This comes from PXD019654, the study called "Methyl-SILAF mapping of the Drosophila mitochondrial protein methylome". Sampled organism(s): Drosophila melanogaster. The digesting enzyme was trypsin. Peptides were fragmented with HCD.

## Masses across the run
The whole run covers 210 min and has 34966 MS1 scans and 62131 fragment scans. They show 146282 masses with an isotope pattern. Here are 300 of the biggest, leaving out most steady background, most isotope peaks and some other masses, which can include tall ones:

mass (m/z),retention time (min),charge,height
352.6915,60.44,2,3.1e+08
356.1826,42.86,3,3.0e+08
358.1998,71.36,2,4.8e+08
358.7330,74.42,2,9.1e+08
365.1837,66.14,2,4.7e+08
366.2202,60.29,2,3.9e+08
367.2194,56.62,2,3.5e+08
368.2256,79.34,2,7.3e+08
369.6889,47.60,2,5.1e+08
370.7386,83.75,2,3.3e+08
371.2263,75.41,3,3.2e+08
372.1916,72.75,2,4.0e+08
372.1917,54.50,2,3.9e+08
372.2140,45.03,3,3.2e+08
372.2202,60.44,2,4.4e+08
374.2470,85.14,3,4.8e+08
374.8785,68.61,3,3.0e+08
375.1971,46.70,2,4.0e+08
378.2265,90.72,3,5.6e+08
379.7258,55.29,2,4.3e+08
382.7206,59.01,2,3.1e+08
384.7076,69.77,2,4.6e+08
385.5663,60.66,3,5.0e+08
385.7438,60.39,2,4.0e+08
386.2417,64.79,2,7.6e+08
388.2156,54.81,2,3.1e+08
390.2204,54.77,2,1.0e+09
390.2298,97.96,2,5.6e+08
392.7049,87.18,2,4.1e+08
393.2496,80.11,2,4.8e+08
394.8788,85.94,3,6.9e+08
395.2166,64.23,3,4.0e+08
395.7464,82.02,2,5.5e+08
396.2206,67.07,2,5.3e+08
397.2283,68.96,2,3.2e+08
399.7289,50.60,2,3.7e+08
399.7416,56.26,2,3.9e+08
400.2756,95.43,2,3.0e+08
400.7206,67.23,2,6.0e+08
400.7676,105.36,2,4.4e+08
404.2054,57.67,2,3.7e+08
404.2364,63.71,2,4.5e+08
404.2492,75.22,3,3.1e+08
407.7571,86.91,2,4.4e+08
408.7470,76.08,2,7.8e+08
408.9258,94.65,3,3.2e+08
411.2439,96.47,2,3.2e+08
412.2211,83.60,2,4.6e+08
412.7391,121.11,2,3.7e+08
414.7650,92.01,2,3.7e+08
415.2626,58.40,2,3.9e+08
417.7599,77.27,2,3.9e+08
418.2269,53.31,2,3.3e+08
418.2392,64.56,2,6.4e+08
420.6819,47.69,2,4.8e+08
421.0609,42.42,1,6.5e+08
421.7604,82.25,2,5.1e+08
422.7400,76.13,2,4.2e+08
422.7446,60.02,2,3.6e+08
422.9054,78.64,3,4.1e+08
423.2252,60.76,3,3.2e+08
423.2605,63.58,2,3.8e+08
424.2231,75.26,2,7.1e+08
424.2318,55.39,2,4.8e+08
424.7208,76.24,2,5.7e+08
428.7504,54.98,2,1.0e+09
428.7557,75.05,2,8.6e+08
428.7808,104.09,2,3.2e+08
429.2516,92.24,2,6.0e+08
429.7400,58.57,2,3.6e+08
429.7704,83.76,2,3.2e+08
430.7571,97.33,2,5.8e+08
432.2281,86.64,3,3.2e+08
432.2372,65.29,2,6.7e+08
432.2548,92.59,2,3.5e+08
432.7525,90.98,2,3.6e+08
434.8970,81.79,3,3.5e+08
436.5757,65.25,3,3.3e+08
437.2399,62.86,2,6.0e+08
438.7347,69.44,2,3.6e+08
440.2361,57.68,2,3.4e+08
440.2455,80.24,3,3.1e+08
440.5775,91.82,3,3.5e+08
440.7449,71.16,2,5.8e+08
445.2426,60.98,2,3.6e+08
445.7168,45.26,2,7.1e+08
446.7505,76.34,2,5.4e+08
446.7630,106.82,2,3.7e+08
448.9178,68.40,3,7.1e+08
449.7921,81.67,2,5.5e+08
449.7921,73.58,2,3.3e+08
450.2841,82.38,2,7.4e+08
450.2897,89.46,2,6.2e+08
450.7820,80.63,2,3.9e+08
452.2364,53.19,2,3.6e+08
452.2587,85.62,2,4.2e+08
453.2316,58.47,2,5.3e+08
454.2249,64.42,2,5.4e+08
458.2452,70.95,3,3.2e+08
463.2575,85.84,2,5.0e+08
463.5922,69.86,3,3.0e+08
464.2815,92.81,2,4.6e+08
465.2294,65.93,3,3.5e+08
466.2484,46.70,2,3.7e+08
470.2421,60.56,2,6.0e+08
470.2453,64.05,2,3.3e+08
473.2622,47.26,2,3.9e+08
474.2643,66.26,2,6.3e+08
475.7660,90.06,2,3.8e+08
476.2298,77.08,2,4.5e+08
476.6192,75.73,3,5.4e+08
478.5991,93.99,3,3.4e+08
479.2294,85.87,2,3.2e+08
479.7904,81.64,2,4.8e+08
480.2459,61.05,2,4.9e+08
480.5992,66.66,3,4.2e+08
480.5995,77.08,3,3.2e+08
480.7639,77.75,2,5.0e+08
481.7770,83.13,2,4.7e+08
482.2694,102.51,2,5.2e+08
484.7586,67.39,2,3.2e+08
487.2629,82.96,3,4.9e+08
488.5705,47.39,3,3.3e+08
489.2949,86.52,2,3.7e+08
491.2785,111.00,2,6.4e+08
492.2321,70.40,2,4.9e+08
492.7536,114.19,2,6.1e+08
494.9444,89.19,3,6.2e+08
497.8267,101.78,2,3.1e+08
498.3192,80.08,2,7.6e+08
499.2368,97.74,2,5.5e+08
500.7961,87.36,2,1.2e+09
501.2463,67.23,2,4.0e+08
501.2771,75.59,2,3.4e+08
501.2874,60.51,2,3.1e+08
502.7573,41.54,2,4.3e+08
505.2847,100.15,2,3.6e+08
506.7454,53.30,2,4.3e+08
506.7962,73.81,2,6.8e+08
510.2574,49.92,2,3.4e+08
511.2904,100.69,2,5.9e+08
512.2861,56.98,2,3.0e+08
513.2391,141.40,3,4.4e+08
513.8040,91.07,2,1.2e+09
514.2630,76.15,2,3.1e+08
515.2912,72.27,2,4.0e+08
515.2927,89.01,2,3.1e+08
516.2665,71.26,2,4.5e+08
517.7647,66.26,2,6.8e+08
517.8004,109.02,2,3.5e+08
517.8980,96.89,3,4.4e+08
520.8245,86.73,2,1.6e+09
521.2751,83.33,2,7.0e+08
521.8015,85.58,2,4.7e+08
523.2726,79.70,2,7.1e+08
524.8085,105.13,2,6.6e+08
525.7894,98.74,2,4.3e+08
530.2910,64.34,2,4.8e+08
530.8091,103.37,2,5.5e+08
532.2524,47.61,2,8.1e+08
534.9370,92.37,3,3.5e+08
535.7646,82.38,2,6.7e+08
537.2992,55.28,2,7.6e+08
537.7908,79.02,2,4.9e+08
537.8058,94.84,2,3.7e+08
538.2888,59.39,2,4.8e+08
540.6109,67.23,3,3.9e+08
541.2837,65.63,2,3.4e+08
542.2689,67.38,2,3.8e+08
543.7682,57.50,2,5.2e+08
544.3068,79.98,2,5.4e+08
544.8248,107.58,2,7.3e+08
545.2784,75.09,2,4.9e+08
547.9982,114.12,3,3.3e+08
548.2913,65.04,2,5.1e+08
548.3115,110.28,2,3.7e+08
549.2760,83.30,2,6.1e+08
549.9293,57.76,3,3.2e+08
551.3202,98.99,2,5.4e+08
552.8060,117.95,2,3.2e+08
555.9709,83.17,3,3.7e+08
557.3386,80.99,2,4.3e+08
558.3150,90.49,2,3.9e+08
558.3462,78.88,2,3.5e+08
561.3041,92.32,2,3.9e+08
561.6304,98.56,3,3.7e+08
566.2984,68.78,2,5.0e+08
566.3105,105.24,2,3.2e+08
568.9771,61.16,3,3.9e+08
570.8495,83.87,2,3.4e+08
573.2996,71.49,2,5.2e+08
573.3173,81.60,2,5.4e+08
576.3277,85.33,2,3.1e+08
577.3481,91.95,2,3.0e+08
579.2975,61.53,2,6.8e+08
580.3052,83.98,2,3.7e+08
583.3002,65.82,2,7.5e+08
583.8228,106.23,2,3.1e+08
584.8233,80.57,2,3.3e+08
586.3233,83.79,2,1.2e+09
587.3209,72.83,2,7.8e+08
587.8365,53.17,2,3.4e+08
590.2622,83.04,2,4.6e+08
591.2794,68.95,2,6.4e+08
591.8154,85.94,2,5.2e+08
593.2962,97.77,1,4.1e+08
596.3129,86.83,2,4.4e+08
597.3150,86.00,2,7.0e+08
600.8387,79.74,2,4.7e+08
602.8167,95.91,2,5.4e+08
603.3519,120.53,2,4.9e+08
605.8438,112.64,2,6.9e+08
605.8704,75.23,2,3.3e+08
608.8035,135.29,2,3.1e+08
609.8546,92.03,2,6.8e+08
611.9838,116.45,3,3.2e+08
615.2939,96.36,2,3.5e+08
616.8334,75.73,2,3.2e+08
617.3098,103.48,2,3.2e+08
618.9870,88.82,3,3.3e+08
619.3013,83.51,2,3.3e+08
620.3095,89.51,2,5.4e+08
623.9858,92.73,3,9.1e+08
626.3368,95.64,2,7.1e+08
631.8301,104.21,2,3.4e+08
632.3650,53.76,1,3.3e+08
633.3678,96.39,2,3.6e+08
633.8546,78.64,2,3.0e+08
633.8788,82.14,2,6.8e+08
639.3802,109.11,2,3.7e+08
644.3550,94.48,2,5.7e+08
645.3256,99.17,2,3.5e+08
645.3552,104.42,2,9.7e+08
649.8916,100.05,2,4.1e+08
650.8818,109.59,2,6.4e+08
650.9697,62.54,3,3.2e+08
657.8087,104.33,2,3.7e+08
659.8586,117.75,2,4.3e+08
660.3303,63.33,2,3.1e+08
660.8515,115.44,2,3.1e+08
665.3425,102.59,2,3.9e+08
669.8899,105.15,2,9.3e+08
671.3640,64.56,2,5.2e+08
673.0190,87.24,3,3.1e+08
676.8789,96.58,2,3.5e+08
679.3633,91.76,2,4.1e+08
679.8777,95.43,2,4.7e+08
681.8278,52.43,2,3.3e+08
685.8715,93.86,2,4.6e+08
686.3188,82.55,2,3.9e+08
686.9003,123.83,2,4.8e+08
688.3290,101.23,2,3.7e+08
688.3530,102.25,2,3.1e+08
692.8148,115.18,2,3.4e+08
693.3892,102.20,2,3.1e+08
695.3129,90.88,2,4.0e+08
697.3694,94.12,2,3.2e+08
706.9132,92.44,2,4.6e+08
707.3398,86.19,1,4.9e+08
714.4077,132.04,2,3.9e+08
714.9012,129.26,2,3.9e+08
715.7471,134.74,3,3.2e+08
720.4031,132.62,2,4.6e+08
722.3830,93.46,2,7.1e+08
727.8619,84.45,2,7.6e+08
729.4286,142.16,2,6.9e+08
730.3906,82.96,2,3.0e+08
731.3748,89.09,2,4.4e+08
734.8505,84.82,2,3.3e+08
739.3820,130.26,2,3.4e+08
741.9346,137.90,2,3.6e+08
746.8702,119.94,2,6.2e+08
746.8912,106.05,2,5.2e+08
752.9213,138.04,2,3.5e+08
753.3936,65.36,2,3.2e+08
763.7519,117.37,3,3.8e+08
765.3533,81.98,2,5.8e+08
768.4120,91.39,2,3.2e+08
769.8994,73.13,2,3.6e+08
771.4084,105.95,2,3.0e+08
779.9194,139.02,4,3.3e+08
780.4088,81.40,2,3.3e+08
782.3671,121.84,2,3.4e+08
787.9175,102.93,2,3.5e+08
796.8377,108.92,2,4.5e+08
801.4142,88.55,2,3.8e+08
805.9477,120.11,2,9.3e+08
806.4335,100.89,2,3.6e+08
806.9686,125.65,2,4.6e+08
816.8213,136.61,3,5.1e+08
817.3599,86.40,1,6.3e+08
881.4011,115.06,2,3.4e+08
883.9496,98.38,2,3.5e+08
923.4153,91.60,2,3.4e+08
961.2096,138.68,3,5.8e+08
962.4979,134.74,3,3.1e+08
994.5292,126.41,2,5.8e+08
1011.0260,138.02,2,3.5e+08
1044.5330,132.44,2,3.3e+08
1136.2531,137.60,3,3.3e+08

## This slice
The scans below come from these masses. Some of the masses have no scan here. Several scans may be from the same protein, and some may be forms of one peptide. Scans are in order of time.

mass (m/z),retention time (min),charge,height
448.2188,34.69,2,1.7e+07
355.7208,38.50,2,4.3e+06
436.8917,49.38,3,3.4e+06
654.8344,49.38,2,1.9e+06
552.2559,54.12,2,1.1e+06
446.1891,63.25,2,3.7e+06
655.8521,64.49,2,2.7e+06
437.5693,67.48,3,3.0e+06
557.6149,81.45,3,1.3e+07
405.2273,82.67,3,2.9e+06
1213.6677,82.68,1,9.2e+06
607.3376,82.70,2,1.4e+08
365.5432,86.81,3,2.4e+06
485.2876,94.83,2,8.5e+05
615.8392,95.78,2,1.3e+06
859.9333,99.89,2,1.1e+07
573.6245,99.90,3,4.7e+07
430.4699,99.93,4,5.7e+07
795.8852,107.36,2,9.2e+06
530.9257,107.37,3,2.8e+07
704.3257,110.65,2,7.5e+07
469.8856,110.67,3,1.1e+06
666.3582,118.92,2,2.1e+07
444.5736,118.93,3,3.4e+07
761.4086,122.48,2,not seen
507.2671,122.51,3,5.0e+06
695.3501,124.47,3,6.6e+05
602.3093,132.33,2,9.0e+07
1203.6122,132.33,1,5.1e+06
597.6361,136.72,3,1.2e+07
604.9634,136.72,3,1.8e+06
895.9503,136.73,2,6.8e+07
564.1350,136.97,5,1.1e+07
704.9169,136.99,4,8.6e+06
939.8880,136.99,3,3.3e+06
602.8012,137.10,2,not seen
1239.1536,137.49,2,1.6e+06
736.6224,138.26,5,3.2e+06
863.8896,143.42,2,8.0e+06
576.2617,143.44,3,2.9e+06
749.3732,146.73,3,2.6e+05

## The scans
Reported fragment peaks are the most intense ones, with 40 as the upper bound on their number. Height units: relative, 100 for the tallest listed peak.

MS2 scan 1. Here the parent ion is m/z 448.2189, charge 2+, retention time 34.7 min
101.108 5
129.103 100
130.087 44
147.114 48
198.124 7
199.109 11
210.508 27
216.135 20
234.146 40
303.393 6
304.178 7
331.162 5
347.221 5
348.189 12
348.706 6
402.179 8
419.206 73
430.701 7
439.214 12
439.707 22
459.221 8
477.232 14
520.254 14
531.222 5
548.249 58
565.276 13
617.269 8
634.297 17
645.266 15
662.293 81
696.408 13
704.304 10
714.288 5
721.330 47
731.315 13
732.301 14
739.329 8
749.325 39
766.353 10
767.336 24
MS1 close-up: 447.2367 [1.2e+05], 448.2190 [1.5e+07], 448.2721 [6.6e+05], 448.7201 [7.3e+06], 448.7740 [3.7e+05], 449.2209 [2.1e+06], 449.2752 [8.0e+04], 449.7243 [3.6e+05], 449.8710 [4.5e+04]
Explained peaks: 101.11 -> K immonium | 129.10 -> y1-H2O | 130.09 -> y1-NH3 | 147.11 -> y1 | 216.14 -> y2-H2O | 234.15 -> y2 | 304.18 -> b2 | 331.16 -> y3-NH3 | 348.19 -> y3 | 402.18 -> b3-NH3 | 419.21 -> b3 | 439.21 -> precursor-H2O(2+) | 439.71 -> precursor-NH3(2+) | 459.22 -> y4-H2O | 477.23 -> y4 | 520.25 -> a4 | 531.22 -> b4-NH3 | 548.25 -> b4 | 634.30 -> a5 | 645.27 -> b5-NH3 | 662.29 -> b5 | 721.33 -> a6 | 731.32 -> b6-H2O | 732.30 -> b6-NH3 | 739.33 -> y6 | 749.33 -> b6
Assignment: RFDENSK (very strong)

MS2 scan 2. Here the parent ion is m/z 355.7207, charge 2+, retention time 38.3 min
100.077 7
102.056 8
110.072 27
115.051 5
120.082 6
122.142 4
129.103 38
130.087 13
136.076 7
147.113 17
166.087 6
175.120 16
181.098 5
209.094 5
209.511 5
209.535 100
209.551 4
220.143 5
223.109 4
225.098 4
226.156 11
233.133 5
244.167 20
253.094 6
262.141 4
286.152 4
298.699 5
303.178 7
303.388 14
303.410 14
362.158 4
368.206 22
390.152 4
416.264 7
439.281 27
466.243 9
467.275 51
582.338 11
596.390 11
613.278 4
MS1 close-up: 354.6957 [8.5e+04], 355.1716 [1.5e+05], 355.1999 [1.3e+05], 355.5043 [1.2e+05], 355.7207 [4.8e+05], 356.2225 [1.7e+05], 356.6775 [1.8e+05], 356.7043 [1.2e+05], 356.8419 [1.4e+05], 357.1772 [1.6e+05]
Explained peaks: 115.05 -> b2 | 129.10 -> y1-H2O | 130.09 -> y1-NH3 | 147.11 -> y1 | 226.16 -> y2-H2O | 244.17 -> y2 | 298.70 -> y5(2+) | 368.21 -> b4 | 439.28 -> a5 | 467.28 -> b5 | 596.39 -> y5
Assignment: GGPRVPK (strong)

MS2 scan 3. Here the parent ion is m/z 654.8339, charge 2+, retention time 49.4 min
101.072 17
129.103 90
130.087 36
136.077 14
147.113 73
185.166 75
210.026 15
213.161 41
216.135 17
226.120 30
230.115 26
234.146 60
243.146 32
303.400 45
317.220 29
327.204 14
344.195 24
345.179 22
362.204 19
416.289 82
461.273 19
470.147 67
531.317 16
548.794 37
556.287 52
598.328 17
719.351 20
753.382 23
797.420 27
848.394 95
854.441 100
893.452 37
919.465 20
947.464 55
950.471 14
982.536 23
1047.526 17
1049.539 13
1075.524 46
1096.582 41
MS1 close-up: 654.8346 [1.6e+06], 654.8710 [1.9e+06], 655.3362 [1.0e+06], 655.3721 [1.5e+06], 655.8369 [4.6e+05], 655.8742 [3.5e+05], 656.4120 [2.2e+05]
Explained peaks: 101.07 -> Q immonium | 129.10 -> y1-H2O | 130.09 -> y1-NH3 | 136.08 -> Y immonium | 147.11 -> y1 | 216.14 -> y2-H2O | 234.15 -> y2 | 344.20 -> y3-H2O | 345.18 -> y3-NH3 | 362.20 -> y3 | 461.27 -> y4 | 556.29 -> b5 | 719.35 -> b6 | 753.38 -> y6 | 848.39 -> b7 | 919.47 -> a8 | 947.46 -> b8 | 1047.53 -> a9 | 1075.52 -> b9
Assignment: ARNVDYEVQSK (very strong)

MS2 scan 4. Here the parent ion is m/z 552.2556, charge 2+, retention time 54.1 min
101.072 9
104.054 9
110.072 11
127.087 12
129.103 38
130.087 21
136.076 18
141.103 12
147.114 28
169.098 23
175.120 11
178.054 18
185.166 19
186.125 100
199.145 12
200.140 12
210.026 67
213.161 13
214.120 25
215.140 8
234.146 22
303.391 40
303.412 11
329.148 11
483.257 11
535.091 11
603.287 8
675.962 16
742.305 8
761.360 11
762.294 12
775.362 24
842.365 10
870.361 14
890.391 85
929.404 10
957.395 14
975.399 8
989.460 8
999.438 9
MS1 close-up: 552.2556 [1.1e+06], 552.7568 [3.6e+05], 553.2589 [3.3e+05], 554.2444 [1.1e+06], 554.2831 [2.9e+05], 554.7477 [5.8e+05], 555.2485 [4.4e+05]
Compared with scan 3, the neutral mass is about 205.16 Da lighter. Recurring here: scan 3's y1 and y2. Moved by the same mass: scan 3's b8 to 742.31 (b6 here), b9 to 870.36 (b7 here).
Explained peaks: 101.07 -> Q immonium | 129.10 -> y1-H2O | 130.09 -> y1-NH3 | 136.08 -> Y immonium | 147.11 -> y1 | 186.13 -> a2 | 214.12 -> b2 | 234.15 -> y2 | 329.15 -> b3 | 742.31 -> b6 | 775.36 -> y6 | 842.37 -> a7 | 870.36 -> b7 | 890.39 -> y7 | 929.40 -> a8 | 957.40 -> b8 | 989.46 -> y8
Assignment: NVDYEVQSK + a sodium ion in place of a proton (+21.982 Da) (site open) (strong)

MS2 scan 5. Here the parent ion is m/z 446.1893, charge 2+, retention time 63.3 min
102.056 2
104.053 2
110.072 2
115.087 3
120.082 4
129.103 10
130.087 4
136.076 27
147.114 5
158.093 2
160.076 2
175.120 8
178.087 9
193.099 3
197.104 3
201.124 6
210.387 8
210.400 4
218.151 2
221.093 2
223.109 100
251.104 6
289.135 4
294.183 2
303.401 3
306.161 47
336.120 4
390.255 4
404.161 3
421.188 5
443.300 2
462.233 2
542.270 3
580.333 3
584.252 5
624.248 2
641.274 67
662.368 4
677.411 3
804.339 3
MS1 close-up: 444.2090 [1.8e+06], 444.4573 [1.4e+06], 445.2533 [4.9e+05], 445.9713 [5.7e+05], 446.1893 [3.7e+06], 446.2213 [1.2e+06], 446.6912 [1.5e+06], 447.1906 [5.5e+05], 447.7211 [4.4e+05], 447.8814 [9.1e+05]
Explained peaks: 104.05 -> M immonium | 136.08 -> Y immonium | 158.09 -> y1-NH3 | 175.12 -> y1 | 193.10 -> int. YG-CO | 221.09 -> int. YG | 223.11 -> a2 | 251.10 -> b2 | 289.14 -> y2-NH3 | 306.16 -> y2 | 336.12 -> int. GYD | 404.16 -> y3-NH3 | 421.19 -> y3 | 584.25 -> y4 | 624.25 -> y5-NH3 | 641.27 -> y5 | 804.34 -> y6
Assignment: SYGYDMR (very strong)

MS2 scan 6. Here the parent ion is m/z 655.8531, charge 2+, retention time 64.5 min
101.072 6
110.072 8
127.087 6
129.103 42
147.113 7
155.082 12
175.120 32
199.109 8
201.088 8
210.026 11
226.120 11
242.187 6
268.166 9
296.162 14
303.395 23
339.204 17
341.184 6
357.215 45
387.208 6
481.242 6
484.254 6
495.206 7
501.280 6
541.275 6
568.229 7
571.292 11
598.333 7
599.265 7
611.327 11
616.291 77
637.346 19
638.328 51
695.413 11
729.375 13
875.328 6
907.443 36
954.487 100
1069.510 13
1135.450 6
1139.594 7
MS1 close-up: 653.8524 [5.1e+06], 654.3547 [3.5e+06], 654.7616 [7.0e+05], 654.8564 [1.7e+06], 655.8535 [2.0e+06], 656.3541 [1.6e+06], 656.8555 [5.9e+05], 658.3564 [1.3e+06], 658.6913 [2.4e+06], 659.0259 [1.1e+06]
Explained peaks: 101.07 -> Q immonium | 175.12 -> y1 | 226.12 -> int. PQ | 242.19 -> b2 | 339.20 -> b3-H2O | 357.22 -> b3 | 599.27 -> y5-NH3 | 616.29 -> y5 | 695.41 -> b6 | 729.38 -> y6 | 954.49 -> y8 | 1069.51 -> y9
Assignment: KLDPQLPPSC(cam)R (very strong)

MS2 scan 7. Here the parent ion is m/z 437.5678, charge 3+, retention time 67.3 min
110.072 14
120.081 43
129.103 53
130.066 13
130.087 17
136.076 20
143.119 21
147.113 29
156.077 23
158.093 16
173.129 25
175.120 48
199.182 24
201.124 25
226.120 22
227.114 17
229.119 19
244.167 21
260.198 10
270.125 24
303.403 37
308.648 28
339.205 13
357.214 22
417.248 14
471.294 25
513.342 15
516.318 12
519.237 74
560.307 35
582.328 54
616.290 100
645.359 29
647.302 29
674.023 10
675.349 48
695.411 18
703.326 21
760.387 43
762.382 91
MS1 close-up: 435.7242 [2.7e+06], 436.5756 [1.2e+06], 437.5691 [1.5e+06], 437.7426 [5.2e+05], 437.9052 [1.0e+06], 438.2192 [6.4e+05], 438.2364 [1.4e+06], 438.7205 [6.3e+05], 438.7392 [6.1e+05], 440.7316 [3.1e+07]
The same neutral mass as scan 6, at another charge, but 3 min later. Shared peaks include scan 6's b3, b6, y1 and y5.
Explained peaks: 158.09 -> y1-NH3 | 175.12 -> y1 | 308.65 -> y5(2+) | 339.21 -> b3-H2O | 357.21 -> b3 | 519.24 -> y4 | 582.33 -> b5 | 616.29 -> y5 | 695.41 -> b6
Assignment: KLDPQLPPSC(cam)R (very strong)

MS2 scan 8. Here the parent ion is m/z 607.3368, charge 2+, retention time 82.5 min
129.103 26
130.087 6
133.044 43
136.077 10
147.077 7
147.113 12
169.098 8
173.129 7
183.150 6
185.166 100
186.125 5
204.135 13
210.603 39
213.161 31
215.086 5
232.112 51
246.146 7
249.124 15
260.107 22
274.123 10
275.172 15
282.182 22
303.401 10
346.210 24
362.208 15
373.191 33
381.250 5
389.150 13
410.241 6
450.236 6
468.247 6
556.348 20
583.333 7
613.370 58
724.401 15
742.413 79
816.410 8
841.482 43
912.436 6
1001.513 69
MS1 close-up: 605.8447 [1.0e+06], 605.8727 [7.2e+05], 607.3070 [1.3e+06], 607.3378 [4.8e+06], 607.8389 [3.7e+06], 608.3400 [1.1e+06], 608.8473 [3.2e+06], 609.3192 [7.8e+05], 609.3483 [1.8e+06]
Explained peaks: 129.10 -> y1-H2O | 130.09 -> y1-NH3 | 133.04 -> C(cam) immonium | 147.11 -> y1 | 185.17 -> a2 | 186.13 -> y2-H2O | 204.14 -> y2 | 213.16 -> b2 | 232.11 -> int. C(cam)V-CO | 260.11 -> int. C(cam)V | 274.12 -> int. IC(cam) | 275.17 -> y3 | 282.18 -> int. PIA | 346.21 -> y4 | 373.19 -> b3 | 389.15 -> int. C(cam)VE | 410.24 -> int. PIAAG | 556.35 -> y6 | 613.37 -> y7 | 724.40 -> y8-H2O | 742.41 -> y8 | 841.48 -> y9 | 1001.51 -> y10
Assignment: VIC(cam)VEGPIAAGK (very strong)

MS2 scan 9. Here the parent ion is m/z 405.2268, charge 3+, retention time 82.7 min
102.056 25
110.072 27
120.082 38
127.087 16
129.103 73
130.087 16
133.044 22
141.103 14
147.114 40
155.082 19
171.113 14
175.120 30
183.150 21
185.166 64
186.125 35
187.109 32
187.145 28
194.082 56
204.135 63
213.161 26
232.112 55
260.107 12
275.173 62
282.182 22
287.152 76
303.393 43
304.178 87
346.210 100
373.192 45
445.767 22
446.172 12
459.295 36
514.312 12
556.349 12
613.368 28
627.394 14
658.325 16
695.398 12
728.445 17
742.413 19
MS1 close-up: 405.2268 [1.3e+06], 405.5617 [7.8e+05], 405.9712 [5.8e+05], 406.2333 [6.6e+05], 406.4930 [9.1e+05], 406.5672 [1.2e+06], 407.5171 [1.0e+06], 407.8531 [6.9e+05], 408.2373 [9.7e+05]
Same neutral mass as scan 8, at another charge and at about the same time. The peaks in common include that scan's b3, y1, y2, y3, y4, y6, y7 and y8.
Explained peaks: 102.06 -> E immonium | 127.09 -> int. GP-CO | 129.10 -> y1-H2O | 130.09 -> y1-NH3 | 133.04 -> C(cam) immonium | 147.11 -> y1 | 155.08 -> int. GP | 185.17 -> a2 | 186.13 -> y2-H2O | 187.11 -> y2-NH3 | 204.14 -> y2 | 213.16 -> b2 | 232.11 -> int. C(cam)V-CO | 260.11 -> int. C(cam)V | 275.17 -> y3 | 282.18 -> int. PIA | 346.21 -> y4 | 373.19 -> b3 | 446.17 -> int. C(cam)VEG | 459.30 -> y5 | 556.35 -> y6 | 613.37 -> y7 | 658.33 -> b6 | 742.41 -> y8
Assignment: VIC(cam)VEGPIAAGK (very strong)

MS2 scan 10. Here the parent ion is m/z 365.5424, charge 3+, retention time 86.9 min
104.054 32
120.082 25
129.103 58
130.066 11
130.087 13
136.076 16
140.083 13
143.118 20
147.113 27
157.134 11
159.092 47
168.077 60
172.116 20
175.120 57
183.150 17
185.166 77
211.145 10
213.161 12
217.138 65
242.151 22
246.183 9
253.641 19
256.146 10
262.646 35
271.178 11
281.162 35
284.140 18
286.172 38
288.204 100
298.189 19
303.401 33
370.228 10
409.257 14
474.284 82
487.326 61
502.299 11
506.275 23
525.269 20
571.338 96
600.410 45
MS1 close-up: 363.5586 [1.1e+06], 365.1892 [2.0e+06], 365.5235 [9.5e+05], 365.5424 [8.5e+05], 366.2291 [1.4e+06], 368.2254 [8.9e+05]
Explained peaks: nothing assigned
Assignment: no confident match

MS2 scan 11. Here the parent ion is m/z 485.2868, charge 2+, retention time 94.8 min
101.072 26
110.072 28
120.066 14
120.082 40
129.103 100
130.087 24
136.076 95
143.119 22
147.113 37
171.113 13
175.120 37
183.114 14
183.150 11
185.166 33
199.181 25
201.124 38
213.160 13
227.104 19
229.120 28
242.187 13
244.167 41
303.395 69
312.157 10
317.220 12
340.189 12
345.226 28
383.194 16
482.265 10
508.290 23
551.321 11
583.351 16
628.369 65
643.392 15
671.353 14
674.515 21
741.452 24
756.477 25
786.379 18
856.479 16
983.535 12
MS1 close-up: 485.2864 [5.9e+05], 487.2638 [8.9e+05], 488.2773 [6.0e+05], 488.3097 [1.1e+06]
Explained peaks: 129.10 -> y1-H2O | 130.09 -> y1-NH3 | 147.11 -> y1 | 201.12 -> a2 | 229.12 -> b2 | 312.16 -> int. PVD | 317.22 -> y3 | 383.19 -> int. PVDA | 482.27 -> int. PVDAV | 628.37 -> y6 | 741.45 -> y7 | 856.48 -> y8
Assignment: LDLPVDAVK (very strong)

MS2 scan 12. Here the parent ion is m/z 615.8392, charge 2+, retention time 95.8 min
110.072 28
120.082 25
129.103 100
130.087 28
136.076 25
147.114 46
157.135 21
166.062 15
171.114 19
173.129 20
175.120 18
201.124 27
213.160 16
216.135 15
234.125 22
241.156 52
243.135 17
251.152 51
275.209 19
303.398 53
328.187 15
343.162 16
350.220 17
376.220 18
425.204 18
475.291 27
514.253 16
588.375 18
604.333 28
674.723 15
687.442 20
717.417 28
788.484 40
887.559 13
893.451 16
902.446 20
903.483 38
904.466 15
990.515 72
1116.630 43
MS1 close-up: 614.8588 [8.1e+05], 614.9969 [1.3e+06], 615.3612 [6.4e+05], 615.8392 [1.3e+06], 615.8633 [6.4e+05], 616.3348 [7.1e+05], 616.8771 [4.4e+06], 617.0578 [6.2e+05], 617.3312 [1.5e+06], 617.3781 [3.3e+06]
Explained peaks: nothing assigned
Assignment: no reliable match

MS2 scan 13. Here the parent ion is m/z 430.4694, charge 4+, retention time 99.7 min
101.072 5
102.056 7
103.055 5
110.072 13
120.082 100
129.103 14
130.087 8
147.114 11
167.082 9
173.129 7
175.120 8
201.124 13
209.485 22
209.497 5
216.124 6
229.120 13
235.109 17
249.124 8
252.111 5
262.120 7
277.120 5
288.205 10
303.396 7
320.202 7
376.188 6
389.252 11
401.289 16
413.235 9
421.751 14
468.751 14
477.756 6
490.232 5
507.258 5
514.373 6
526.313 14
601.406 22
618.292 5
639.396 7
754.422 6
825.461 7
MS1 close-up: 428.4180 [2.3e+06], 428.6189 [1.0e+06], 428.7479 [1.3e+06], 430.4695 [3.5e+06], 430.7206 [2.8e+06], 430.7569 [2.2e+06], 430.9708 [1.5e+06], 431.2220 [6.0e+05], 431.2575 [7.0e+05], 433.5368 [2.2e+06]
Explained peaks: 101.07 -> Q immonium | 102.06 -> E immonium | 110.07 -> H immonium | 120.08 -> F immonium | 129.10 -> y1-H2O | 130.09 -> y1-NH3 | 147.11 -> y1 | 201.12 -> a2 | 229.12 -> b2 | 249.12 -> int. FE-CO | 252.11 -> int. HN | 262.12 -> int. FN | 277.12 -> int. FE | 320.20 -> y5(2+) | 376.19 -> b3 | 389.25 -> y3 | 413.24 -> y7(2+) | 468.75 -> y8-H2O(2+) | 477.76 -> y8(2+) | 490.23 -> b4 | 526.31 -> y4 | 618.29 -> b5 | 639.40 -> y5 | 754.42 -> y6 | 825.46 -> y7
Assignment: IDFNQFEADIHNKK (very strong)

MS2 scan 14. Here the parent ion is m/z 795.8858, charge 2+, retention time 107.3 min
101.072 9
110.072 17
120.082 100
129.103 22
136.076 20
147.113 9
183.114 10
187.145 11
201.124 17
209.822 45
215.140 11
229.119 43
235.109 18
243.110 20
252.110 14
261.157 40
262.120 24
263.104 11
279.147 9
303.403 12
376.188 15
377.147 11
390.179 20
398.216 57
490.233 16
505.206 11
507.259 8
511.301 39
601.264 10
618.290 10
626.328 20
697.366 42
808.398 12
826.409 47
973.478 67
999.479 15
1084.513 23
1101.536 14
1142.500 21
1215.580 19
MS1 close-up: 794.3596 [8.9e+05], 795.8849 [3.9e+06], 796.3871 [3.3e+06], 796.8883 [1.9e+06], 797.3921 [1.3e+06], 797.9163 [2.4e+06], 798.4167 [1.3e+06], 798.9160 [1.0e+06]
Against scan 13, this peptide measures about 128.09 Da lighter. The peaks in common include that scan's b2, b3, b4, b5 and y1. Shifted by that mass: scan 13's y3 to 261.16 (y2 here), y4 to 398.22 (y3 here), y5 to 511.30 (y4 here), y6 to 626.33 (y5 here), y7 to 697.37 (y6 here).
Explained peaks: 101.07 -> Q immonium | 110.07 -> H immonium | 120.08 -> F immonium | 129.10 -> y1-H2O | 147.11 -> y1 | 201.12 -> a2 | 229.12 -> b2 | 235.11 -> int. DF-CO | 243.11 -> int. NQ | 252.11 -> int. HN | 261.16 -> y2 | 262.12 -> int. FN | 263.10 -> int. DF | 376.19 -> b3 | 377.15 -> int. DFN | 390.18 -> int. FNQ | 398.22 -> y3 | 490.23 -> b4 | 505.21 -> int. DFNQ | 511.30 -> y4 | 601.26 -> b5-NH3 | 618.29 -> b5 | 626.33 -> y5 | 697.37 -> y6 | 808.40 -> y7-H2O | 826.41 -> y7 | 973.48 -> y8 | 1084.51 -> y9-NH3 | 1101.54 -> y9 | 1215.58 -> y10
Assignment: IDFNQFEADIHNK (very strong)

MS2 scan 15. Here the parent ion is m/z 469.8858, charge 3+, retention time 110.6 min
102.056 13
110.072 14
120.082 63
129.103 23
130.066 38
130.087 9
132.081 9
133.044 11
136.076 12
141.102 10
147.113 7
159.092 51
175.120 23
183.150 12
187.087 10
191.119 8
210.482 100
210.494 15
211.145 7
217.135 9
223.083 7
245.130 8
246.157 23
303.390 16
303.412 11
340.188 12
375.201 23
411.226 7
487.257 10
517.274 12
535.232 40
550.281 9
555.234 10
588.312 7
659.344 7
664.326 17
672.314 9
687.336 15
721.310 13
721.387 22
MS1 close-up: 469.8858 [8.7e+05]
Explained peaks: 102.06 -> E immonium | 120.08 -> F immonium | 133.04 -> C(cam) immonium | 159.09 -> W immonium | 175.12 -> y1 | 217.14 -> a2 | 245.13 -> b2 | 246.16 -> y2 | 340.19 -> int. PLE | 375.20 -> y3 | 411.23 -> int. PLEA | 487.26 -> b4 | 535.23 -> y4 | 659.34 -> a6 | 687.34 -> b6 | 721.31 -> y5
Assignment: FPLEAEWC(cam)EAR (very strong)

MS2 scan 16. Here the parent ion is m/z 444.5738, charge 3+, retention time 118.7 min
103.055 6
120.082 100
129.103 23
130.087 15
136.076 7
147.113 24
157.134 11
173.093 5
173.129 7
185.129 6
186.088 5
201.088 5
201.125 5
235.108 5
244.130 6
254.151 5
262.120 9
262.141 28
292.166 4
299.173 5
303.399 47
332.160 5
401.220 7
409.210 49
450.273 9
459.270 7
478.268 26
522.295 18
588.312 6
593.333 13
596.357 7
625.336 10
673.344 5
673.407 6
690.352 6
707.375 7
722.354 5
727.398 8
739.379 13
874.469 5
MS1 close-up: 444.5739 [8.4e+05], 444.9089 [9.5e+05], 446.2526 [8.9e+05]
Explained peaks: 120.08 -> F immonium | 129.10 -> y1-H2O | 130.09 -> y1-NH3 | 136.08 -> Y immonium | 147.11 -> y1 | 157.13 -> int. AI-CO | 185.13 -> int. AI | 186.09 -> int. NA | 244.13 -> y2-H2O | 262.12 -> int. FN | 262.14 -> y2 | 292.17 -> b2 | 299.17 -> int. NAI | 409.21 -> y3 | 450.27 -> a4 | 478.27 -> b4 | 522.30 -> y4 | 593.33 -> y5 | 625.34 -> b5 | 690.35 -> y6-NH3 | 707.38 -> y6 | 722.35 -> b6-NH3 | 739.38 -> b6
Assignment: KYSVFNAIFDK (very strong)

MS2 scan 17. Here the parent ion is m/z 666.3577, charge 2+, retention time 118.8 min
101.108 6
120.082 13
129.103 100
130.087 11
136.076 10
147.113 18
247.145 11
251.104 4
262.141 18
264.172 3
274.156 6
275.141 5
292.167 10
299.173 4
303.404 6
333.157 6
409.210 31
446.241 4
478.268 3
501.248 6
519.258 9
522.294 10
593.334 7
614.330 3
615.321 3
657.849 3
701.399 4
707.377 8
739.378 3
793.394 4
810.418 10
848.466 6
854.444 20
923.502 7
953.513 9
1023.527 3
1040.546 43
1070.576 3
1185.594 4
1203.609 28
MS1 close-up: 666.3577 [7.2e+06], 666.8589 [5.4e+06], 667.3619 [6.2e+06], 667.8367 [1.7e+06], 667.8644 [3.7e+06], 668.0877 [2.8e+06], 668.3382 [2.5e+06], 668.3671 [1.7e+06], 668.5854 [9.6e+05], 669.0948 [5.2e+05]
The same neutral mass as scan 16, at another charge and at about the same time. Shared peaks include scan 16's b4, b6, y1, y2, y3, y4, y5 and y6.
Explained peaks: 101.11 -> a1 | 120.08 -> F immonium | 129.10 -> y1-H2O | 130.09 -> y1-NH3 | 136.08 -> Y immonium | 147.11 -> y1 | 247.15 -> int. VF | 251.10 -> int. YS | 262.14 -> y2 | 264.17 -> a2 | 274.16 -> b2-H2O | 275.14 -> b2-NH3 | 292.17 -> b2 | 299.17 -> int. NAI | 333.16 -> int. FNA | 409.21 -> y3 | 446.24 -> int. FNAI | 478.27 -> b4 | 522.29 -> y4 | 593.33 -> y5 | 657.85 -> precursor-NH3(2+) | 707.38 -> y6 | 739.38 -> b6 | 793.39 -> b7-NH3 | 810.42 -> b7 | 854.44 -> y7 | 923.50 -> b8 | 953.51 -> y8 | 1023.53 -> y9-NH3 | 1040.55 -> y9 | 1070.58 -> b9 | 1185.59 -> b10 | 1203.61 -> y10
Assignment: KYSVFNAIFDK (very strong)

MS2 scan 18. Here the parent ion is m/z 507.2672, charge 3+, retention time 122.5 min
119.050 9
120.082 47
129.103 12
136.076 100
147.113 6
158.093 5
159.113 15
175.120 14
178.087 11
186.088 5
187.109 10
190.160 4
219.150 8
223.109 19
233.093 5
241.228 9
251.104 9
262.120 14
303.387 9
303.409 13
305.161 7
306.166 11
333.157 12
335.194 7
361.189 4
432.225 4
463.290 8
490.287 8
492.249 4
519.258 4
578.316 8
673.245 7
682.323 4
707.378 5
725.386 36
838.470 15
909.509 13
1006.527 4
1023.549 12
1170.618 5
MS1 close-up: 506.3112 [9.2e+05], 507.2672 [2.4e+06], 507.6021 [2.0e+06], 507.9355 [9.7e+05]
Explained peaks: 120.08 -> F immonium | 129.10 -> y1-H2O | 136.08 -> Y immonium | 147.11 -> y1 | 158.09 -> int. NA-CO | 159.11 -> int. SV-CO | 186.09 -> int. NA | 187.11 -> int. SV | 223.11 -> a2 | 233.09 -> b2-H2O | 251.10 -> b2 | 262.12 -> int. FN | 333.16 -> int. FNA | 335.19 -> y3 | 361.19 -> int. VFN | 432.23 -> int. VFNA | 463.29 -> y4 | 492.25 -> int. FDKT | 578.32 -> y5 | 682.32 -> b6 | 707.38 -> y6-H2O | 725.39 -> y6 | 838.47 -> y7 | 909.51 -> y8 | 1006.53 -> y9-NH3 | 1023.55 -> y9 | 1170.62 -> y10
Assignment: YSVFNAIFDKTSK (very strong)

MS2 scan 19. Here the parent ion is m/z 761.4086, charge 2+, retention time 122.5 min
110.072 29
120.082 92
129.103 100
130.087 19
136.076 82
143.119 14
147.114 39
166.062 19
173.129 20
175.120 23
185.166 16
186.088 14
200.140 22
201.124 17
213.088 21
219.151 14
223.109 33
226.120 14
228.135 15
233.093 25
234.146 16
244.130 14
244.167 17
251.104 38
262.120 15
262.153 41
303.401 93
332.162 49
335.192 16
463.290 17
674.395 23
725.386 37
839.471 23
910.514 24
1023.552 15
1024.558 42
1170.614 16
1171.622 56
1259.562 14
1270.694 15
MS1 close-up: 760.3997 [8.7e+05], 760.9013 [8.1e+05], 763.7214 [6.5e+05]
Explained peaks: 120.08 -> F immonium | 129.10 -> y1-H2O | 130.09 -> y1-NH3 | 136.08 -> Y immonium | 147.11 -> y1 | 186.09 -> int. NA | 223.11 -> a2 | 233.09 -> b2-H2O | 234.15 -> y2 | 244.13 -> int. DK | 251.10 -> b2 | 262.12 -> int. FN | 332.16 -> b3-H2O | 335.19 -> y3 | 463.29 -> y4 | 725.39 -> y6 | 1023.55 -> y9 | 1024.56 -> y9 iso1 | 1170.61 -> y10 | 1171.62 -> y10 iso1
Assignment: YSVFNAIFDKTSK selected as M+2 (strong)

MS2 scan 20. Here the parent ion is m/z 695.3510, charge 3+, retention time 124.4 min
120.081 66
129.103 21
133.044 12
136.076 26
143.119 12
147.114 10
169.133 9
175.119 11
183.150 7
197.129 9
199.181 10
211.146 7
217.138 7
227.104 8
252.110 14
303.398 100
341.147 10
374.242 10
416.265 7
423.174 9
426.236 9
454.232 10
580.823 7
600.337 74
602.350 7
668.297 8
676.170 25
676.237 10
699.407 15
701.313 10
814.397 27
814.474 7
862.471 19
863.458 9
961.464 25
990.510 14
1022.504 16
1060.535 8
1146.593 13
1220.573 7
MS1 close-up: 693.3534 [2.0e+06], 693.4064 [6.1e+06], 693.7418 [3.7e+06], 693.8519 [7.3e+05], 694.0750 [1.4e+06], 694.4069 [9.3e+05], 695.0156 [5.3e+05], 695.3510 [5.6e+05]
Explained peaks: 120.08 -> F immonium | 129.10 -> y1-H2O | 133.04 -> C(cam) immonium | 136.08 -> Y immonium | 147.11 -> y1 | 169.13 -> int. VP-CO | 197.13 -> int. VP | 227.10 -> int. PE | 341.15 -> int. PEN | 374.24 -> y3 | 423.17 -> int. VC(cam)Y | 454.23 -> b4-NH3 | 600.34 -> y5 | 699.41 -> y6 | 701.31 -> b6 | 814.40 -> b7 | 862.47 -> y7 | 961.46 -> b8 | 1022.50 -> y8 | 1060.54 -> b9 | 1220.57 -> b10
Assignment: KENVDDIFVC(cam)YVPENLK selected as M+2 (very strong)

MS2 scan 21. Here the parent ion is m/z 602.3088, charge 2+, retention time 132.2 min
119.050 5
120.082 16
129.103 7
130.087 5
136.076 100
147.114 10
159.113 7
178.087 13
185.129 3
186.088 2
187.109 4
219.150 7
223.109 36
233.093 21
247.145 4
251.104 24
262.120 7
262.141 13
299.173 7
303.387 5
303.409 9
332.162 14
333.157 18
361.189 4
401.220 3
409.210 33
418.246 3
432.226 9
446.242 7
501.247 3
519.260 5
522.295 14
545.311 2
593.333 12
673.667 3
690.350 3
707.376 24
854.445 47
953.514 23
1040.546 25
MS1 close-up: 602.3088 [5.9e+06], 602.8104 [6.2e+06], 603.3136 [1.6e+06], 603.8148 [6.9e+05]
Relative to scan 16, the neutral mass is about 128.10 Da lighter. The peaks in common include that scan's y1, y2, y3, y4, y5 and y6.
Explained peaks: 120.08 -> F immonium | 129.10 -> y1-H2O | 130.09 -> y1-NH3 | 136.08 -> Y immonium | 147.11 -> y1 | 159.11 -> int. SV-CO | 185.13 -> int. AI | 186.09 -> int. NA | 187.11 -> int. SV | 219.15 -> int. VF-CO | 223.11 -> a2 | 233.09 -> b2-H2O | 247.15 -> int. VF | 251.10 -> b2 | 262.12 -> int. FN | 262.14 -> y2 | 299.17 -> int. NAI | 332.16 -> b3-H2O | 333.16 -> int. FNA | 361.19 -> int. VFN | 409.21 -> y3 | 432.23 -> int. VFNA | 446.24 -> int. FNAI | 522.30 -> y4 | 593.33 -> y5 | 690.35 -> y6-NH3 | 707.38 -> y6 | 854.45 -> y7 | 953.51 -> y8 | 1040.55 -> y9
Assignment: YSVFNAIFDK (very strong)

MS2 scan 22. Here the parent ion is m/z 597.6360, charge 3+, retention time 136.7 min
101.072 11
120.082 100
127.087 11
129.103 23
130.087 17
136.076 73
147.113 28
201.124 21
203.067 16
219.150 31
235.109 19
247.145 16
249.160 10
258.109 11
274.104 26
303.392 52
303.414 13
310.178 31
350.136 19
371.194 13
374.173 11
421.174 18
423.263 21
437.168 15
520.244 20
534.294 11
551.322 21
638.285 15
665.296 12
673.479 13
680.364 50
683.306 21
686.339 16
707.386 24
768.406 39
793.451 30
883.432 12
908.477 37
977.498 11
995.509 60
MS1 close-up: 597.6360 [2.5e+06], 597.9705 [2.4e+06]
Explained peaks: 101.07 -> Q immonium | 120.08 -> F immonium | 129.10 -> y1-H2O | 130.09 -> y1-NH3 | 136.08 -> Y immonium | 147.11 -> y1 | 201.12 -> int. LS | 203.07 -> int. SD | 219.15 -> a2 | 235.11 -> int. FS | 247.15 -> b2 | 258.11 -> int. EQ | 274.10 -> int. SDA | 310.18 -> y2 | 350.14 -> int. FSD | 371.19 -> int. LEQ | 421.17 -> int. FSDA | 423.26 -> y3 | 437.17 -> int. SDAY | 520.24 -> b5 | 534.29 -> y4-NH3 | 551.32 -> y4 | 665.30 -> b6-H2O | 680.36 -> y5 | 683.31 -> b6 | 793.45 -> y6 | 883.43 -> b8 | 908.48 -> y7 | 977.50 -> y8-H2O | 995.51 -> y8
Assignment: VFSDAYLSDLEQLYK (very strong)

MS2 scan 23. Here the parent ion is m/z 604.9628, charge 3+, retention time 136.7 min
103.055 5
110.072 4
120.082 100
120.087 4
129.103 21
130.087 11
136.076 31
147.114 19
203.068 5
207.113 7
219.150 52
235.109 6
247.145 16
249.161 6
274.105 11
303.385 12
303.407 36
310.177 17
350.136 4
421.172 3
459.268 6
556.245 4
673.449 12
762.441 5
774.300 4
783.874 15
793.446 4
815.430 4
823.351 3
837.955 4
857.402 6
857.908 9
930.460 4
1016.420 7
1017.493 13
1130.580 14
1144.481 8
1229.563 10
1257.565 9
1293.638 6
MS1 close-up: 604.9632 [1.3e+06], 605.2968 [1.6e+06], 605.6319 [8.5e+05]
Relative to scan 22, the neutral mass is about 21.98 Da heavier. Recurring here: that scan's b2, y1 and y2. Moved by the same mass: scan 22's y6 to 815.43, y7 to 930.46, y8 to 1017.49.
Explained peaks: 120.08 -> F immonium | 129.10 -> y1-H2O | 130.09 -> y1-NH3 | 136.08 -> Y immonium | 147.11 -> y1 | 203.07 -> int. SD | 207.11 -> int. FS-CO | 219.15 -> a2 | 235.11 -> int. FS | 247.15 -> b2 | 274.11 -> int. SDA | 310.18 -> y2 | 350.14 -> int. FSD | 421.17 -> int. FSDA | 783.87 -> y13(2+) | 815.43 -> y6 | 857.40 -> y14(2+) | 857.91 -> y14(2+) iso1 | 930.46 -> y7 | 1017.49 -> y8 | 1130.58 -> y9 | 1293.64 -> y10
Assignment: VFSDAYLSDLEQLYK + a sodium ion in place of a proton (+21.982 Da) (site open) (strong)

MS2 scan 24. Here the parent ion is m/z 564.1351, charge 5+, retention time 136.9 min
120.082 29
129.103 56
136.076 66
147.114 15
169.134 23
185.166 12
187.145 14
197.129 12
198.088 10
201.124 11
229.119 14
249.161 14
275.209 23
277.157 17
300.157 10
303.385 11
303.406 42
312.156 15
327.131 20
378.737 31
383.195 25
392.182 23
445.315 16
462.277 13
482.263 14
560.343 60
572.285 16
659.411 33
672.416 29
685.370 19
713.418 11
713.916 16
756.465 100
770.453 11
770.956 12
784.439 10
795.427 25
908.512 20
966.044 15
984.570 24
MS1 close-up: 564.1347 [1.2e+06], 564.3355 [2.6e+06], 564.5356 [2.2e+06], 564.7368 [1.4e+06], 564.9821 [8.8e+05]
Explained peaks: 129.10 -> y1-H2O | 136.08 -> Y immonium | 147.11 -> y1 | 169.13 -> int. PV-CO | 197.13 -> int. PV | 201.12 -> int. LD-CO | 229.12 -> int. LD | 249.16 -> int. IY-CO | 275.21 -> y2 | 277.16 -> int. IY | 300.16 -> int. IGE | 312.16 -> int. PVD | 327.13 -> b3-NH3 | 378.74 -> y7(2+) | 383.20 -> int. PVDA | 392.18 -> int. YLD | 445.32 -> y4 | 482.26 -> int. PVDAV | 560.34 -> y5 | 659.41 -> y6 | 713.42 -> b13-H2O(2+) | 713.92 -> b13-NH3(2+) | 756.47 -> y7 | 770.45 -> b14-NH3(2+) | 770.96 -> b14-NH3(2+) iso1 | 966.04 -> b17-NH3(2+) | 984.57 -> y9
Assignment: QNTIGELLKPHLVIYLDLPVDAVKK (strong)

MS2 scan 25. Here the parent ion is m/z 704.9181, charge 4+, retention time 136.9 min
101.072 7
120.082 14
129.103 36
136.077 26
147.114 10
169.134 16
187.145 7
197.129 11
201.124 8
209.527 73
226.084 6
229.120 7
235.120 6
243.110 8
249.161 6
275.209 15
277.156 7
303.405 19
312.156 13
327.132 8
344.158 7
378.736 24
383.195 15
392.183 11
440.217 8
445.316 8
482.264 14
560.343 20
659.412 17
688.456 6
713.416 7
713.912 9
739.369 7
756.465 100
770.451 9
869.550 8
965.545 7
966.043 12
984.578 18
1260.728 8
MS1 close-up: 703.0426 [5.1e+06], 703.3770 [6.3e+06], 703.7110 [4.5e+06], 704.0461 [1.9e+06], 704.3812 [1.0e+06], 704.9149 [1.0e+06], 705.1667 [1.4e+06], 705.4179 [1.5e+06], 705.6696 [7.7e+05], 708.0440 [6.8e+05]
The same neutral mass as scan 24, in a different charge state and at about the same time. Recurring here: that scan's y1, y2, y4, y5, y6, y7, y7(2+) and y9.
Explained peaks: 101.07 -> a1 | 129.10 -> y1-H2O | 136.08 -> Y immonium | 147.11 -> y1 | 169.13 -> int. PV-CO | 197.13 -> int. PV | 201.12 -> int. LD-CO | 226.08 -> b2-NH3 | 229.12 -> int. LD | 235.12 -> int. PH | 243.11 -> b2 | 249.16 -> int. IY-CO | 275.21 -> y2 | 277.16 -> int. IY | 312.16 -> int. PVD | 327.13 -> b3-NH3 | 344.16 -> b3 | 378.74 -> y7(2+) | 383.20 -> int. PVDA | 392.18 -> int. YLD | 440.22 -> b4-NH3 | 445.32 -> y4 | 482.26 -> int. PVDAV | 560.34 -> y5 | 659.41 -> y6 | 713.42 -> b13-H2O(2+) | 713.91 -> b13-NH3(2+) | 739.37 -> b7-NH3 | 756.47 -> y7 | 770.45 -> b14-NH3(2+) | 869.55 -> y8 | 965.55 -> b17-H2O(2+) | 966.04 -> b17-NH3(2+) | 984.58 -> y9 | 1260.73 -> y11
Assignment: QNTIGELLKPHLVIYLDLPVDAVKK (strong)

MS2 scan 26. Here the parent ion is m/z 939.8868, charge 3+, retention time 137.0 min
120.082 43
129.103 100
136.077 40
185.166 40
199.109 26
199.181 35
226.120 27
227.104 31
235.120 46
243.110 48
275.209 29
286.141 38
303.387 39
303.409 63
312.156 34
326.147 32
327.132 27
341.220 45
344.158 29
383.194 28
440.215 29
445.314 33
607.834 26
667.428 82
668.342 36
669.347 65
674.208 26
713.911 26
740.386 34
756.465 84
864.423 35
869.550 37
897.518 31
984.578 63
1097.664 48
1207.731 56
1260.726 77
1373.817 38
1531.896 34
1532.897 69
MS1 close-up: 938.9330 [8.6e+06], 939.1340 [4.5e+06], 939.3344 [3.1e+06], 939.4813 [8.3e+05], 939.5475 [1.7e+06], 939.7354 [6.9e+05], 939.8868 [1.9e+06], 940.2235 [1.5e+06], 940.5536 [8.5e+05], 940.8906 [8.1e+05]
Explained peaks: 129.10 -> y1-H2O | 136.08 -> Y immonium | 243.11 -> b2 | 275.21 -> y2 | 286.14 -> int. VDA | 312.16 -> int. PVD | 326.15 -> b3-H2O | 327.13 -> b3-NH3 | 344.16 -> b3 | 383.19 -> int. PVDA | 440.22 -> b4-NH3 | 445.31 -> y4 | 607.83 -> b11-NH3(2+) | 713.91 -> b13-NH3(2+) | 756.47 -> y7 | 869.55 -> y8 | 984.58 -> y9 | 1097.66 -> y10 | 1260.73 -> y11 | 1373.82 -> y12
Assignment: QNTIGELLKPHLVIYLDLPVDAVKK selected as M+1 (strong)

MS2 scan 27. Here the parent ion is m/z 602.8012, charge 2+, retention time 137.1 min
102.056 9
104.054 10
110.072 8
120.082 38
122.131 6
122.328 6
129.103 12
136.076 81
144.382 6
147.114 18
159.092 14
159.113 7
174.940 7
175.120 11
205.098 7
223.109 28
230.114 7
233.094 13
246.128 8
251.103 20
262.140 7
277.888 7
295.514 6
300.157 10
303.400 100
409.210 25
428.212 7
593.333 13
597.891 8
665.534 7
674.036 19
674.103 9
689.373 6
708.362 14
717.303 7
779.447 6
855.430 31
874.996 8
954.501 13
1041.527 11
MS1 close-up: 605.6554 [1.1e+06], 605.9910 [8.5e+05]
Against scan 21, this peptide measures about 0.98 Da heavier. The peaks in common include that scan's b2, y1, y2, y3 and y5. Moved by the same mass: that scan's y6 to 708.36, y7 to 855.43, y8 to 954.50, y9 to 1041.53.
Explained peaks: 120.08 -> F immonium | 129.10 -> y1-H2O | 136.08 -> Y immonium | 147.11 -> y1 | 223.11 -> a2 | 233.09 -> b2-H2O | 251.10 -> b2 | 262.14 -> y2 | 300.16 -> int. N(deam)AI | 409.21 -> y3 | 428.21 -> y7(2+) | 593.33 -> y5 | 708.36 -> y6 | 855.43 -> y7 | 954.50 -> y8 | 1041.53 -> y9
Assignment: YSVFN(deam)AIFDK (very strong)

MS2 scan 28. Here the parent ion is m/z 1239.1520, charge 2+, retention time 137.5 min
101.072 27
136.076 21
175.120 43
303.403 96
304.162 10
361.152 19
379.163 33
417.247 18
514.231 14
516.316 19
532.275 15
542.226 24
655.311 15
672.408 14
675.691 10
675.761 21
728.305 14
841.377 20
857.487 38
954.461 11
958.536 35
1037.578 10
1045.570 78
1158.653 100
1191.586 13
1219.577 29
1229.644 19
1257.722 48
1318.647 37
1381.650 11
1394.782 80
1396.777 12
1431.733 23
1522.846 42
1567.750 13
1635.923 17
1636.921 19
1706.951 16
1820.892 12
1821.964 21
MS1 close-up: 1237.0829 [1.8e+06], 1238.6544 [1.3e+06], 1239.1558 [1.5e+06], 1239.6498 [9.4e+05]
Explained peaks: 101.07 -> Q immonium | 136.08 -> Y immonium | 175.12 -> y1 | 304.16 -> y2 | 361.15 -> b3-H2O | 379.16 -> b3 | 417.25 -> y3 | 514.23 -> a4 | 516.32 -> y4 | 542.23 -> b4 | 655.31 -> b5 | 672.41 -> y6 | 841.38 -> b7 | 857.49 -> y8 | 954.46 -> b8 | 958.54 -> y9 | 1045.57 -> y10 | 1158.65 -> y11 | 1191.59 -> a10 | 1219.58 -> b10 | 1229.64 -> precursor-H2O(2+) | 1257.72 -> y12 | 1318.65 -> b11 | 1394.78 -> y13 | 1431.73 -> b12 | 1522.85 -> y14 | 1635.92 -> y15 | 1636.92 -> y15 iso1 | 1706.95 -> y16
Assignment: YSQYIDALQHVLSTGQGVVLER selected as M+1 (very strong)

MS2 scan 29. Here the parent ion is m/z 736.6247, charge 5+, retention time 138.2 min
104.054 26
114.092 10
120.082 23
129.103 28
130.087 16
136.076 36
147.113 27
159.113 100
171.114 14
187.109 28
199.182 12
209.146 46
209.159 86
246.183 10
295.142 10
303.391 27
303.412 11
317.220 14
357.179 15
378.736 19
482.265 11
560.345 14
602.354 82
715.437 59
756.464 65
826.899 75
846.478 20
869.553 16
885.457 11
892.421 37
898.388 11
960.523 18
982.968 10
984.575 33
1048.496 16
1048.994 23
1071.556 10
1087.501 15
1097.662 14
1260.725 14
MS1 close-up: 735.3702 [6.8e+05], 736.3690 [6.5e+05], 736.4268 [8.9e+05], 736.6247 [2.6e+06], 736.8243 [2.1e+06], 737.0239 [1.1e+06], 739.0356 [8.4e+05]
Explained peaks: 129.10 -> y1-H2O | 130.09 -> y1-NH3 | 136.08 -> Y immonium | 147.11 -> y1 | 159.11 -> a2 | 187.11 -> b2 | 357.18 -> int. NEL | 378.74 -> y7(2+) | 482.27 -> int. PVDAV | 560.35 -> y5 | 756.46 -> y7 | 869.55 -> y8 | 984.58 -> y9 | 1097.66 -> y10 | 1260.73 -> y11
Assignment: SVYNELRQNTIGELLKPHLVIYLDLPVDAVKK selected as M+1 (strong)

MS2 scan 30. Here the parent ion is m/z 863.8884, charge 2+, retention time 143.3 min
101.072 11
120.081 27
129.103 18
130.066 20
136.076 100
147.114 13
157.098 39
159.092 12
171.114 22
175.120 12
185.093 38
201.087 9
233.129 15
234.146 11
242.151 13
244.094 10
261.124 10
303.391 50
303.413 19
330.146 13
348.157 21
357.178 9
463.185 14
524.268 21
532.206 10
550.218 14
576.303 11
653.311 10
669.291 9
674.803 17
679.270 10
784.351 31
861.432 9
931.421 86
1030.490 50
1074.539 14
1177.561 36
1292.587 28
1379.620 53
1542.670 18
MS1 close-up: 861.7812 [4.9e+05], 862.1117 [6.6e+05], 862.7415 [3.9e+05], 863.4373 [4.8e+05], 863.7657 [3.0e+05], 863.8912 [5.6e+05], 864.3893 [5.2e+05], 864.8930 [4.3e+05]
Explained peaks: 120.08 -> F immonium | 136.08 -> Y immonium | 157.10 -> a2 | 175.12 -> y1 | 185.09 -> b2 | 201.09 -> int. EA | 233.13 -> int. PY-CO | 261.12 -> int. PY | 330.15 -> b3-H2O | 348.16 -> b3 | 463.19 -> int. PYSD | 524.27 -> y4 | 532.21 -> b5-H2O | 550.22 -> b5 | 653.31 -> y5 | 679.27 -> b6-H2O | 784.35 -> y6 | 931.42 -> y7 | 1030.49 -> y8 | 1177.56 -> y9 | 1292.59 -> y10 | 1379.62 -> y11 | 1542.67 -> y12
Assignment: SPYSDFVFMEAMFR (very strong)

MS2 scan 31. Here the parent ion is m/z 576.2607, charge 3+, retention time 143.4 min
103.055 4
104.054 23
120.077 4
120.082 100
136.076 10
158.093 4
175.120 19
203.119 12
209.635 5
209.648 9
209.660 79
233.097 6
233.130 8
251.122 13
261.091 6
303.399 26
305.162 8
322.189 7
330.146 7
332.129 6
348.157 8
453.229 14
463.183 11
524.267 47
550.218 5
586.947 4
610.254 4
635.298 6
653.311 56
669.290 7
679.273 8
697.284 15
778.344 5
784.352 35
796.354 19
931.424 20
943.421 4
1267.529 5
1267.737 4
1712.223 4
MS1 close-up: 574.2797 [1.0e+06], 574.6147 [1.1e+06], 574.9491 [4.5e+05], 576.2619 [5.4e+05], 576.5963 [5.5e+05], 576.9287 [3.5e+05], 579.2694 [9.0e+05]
Same neutral mass as scan 30, in a different charge state and at about the same time. Shared peaks include scan 30's b3, b5, y1, y4, y5, y6 and y7.
Explained peaks: 104.05 -> M immonium | 120.08 -> F immonium | 136.08 -> Y immonium | 158.09 -> y1-NH3 | 175.12 -> y1 | 233.10 -> int. ME-CO | 261.09 -> int. ME | 305.16 -> y2-NH3 | 322.19 -> y2 | 330.15 -> b3-H2O | 332.13 -> int. MEA | 348.16 -> b3 | 453.23 -> y3 | 463.18 -> int. PYSD | 524.27 -> y4 | 550.22 -> b5 | 610.25 -> int. PYSDF | 635.30 -> y5-H2O | 653.31 -> y5 | 669.29 -> a6 | 679.27 -> b6-H2O | 697.28 -> b6 | 778.34 -> b7-H2O | 784.35 -> y6 | 796.35 -> b7 | 931.42 -> y7 | 943.42 -> b8
Assignment: SPYSDFVFMEAMFR (very strong)

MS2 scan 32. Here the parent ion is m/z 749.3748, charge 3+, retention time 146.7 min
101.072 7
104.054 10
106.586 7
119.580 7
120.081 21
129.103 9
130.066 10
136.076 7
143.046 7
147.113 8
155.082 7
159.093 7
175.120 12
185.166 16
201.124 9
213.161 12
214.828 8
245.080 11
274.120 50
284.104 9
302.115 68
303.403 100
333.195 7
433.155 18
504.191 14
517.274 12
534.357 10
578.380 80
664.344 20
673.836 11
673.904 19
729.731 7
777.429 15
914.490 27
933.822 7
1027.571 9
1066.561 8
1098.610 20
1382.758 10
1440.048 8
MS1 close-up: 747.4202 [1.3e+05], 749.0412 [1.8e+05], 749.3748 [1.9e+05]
Explained peaks: 104.05 -> M immonium | 120.08 -> F immonium | 159.09 -> W immonium | 175.12 -> y1 | 274.12 -> a2 | 284.10 -> b2-H2O | 302.12 -> b2 | 433.16 -> b3 | 504.19 -> b4 | 517.27 -> y5 | 664.34 -> y6 | 777.43 -> y7 | 914.49 -> y8 | 1027.57 -> y9 | 1098.61 -> y10 | 1382.76 -> y13
Assignment: DWMAMDLGNIALHIFSPSAR selected as M+1 (very strong)

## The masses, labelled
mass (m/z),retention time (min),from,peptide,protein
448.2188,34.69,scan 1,RFDENSK,ND-42
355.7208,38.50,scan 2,GGPRVPK,ND-42
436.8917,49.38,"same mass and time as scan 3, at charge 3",ARNVDYEVQSK,ND-42
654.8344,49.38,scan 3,ARNVDYEVQSK,ND-42
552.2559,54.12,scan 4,"NVDYEVQSK and a sodium ion in place of a proton (+21.982 Da), position not fixed by the fragments",ND-42
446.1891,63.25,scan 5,SYGYDMR,ND-42
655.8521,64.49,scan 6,KLDPQLPPSC(cam)R,ND-42
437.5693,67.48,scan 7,KLDPQLPPSC(cam)R,ND-42
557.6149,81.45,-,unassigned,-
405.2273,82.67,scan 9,VIC(cam)VEGPIAAGK,ND-42
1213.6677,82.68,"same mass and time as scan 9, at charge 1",VIC(cam)VEGPIAAGK,ND-42
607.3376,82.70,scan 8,VIC(cam)VEGPIAAGK,ND-42
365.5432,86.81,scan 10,unassigned,-
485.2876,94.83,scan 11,LDLPVDAVK,ND-42
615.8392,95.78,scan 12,unassigned,-
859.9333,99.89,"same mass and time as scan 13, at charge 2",IDFNQFEADIHNKK,ND-42
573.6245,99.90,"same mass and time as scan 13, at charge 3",IDFNQFEADIHNKK,ND-42
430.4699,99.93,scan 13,IDFNQFEADIHNKK,ND-42
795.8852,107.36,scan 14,IDFNQFEADIHNK,ND-42
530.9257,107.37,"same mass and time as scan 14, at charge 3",IDFNQFEADIHNK,ND-42
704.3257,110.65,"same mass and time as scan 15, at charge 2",FPLEAEWC(cam)EAR,ND-42
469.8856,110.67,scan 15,FPLEAEWC(cam)EAR,ND-42
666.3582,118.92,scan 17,KYSVFNAIFDK,ND-42
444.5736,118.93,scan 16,KYSVFNAIFDK,ND-42
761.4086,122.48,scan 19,YSVFNAIFDKTSK selected as M+2,ND-42
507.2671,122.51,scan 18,YSVFNAIFDKTSK,ND-42
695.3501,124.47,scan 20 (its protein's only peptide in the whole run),KENVDDIFVC(cam)YVPENLK selected as M+2,Mitochondrial assembly of ribosomal large subunit protein 1 (Q9U3Y9) (rests on one peptide)
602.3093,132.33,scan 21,YSVFNAIFDK,ND-42
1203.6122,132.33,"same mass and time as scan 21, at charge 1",YSVFNAIFDK,ND-42
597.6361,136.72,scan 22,VFSDAYLSDLEQLYK,ND-42
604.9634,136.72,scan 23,VFSDAYLSDLEQLYK + a sodium ion in place of a proton (+21.982 Da) (site open),ND-42
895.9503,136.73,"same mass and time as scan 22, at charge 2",VFSDAYLSDLEQLYK,ND-42
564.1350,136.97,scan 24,QNTIGELLKPHLVIYLDLPVDAVKK,ND-42
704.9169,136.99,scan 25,QNTIGELLKPHLVIYLDLPVDAVKK,ND-42
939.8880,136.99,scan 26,QNTIGELLKPHLVIYLDLPVDAVKK selected as M+1,ND-42
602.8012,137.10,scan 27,YSVFN(deam)AIFDK,ND-42
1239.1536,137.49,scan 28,YSQYIDALQHVLSTGQGVVLER selected as M+1,ND-42
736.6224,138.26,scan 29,SVYNELRQNTIGELLKPHLVIYLDLPVDAVKK selected as M+1,ND-42
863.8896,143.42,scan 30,SPYSDFVFMEAMFR,ND-42
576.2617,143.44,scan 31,SPYSDFVFMEAMFR,ND-42
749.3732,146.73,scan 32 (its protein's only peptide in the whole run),DWMAMDLGNIALHIFSPSAR selected as M+1,Mitochondrial assembly of ribosomal large subunit protein 1 (Q9U3Y9) (rests on one peptide)

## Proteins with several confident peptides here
- Scans 1, 2, 3, 4, 5, 6, 7, 8, 9, 11, 13, 14, 15, 16, 17, 18, 19, 21, 22, 23, 24, 25, 26, 27, 28, 29, 30 and 31: 19 peptides of NADH dehydrogenase [ubiquinone] 1 alpha subcomplex subunit 10, mitochondrial (ND-42, P91929). These scans cover residues 47-53, 63-95, 123-140, 168-203, 213-244, 248-273, 307-320 and 326-336 of its 407 residues.
- Scans 20 and 32: 2 peptides of Mitochondrial assembly of ribosomal large subunit protein 1 (312, Q9U3Y9). These scans cover residues 113-129 and 176-195 of its 241 residues.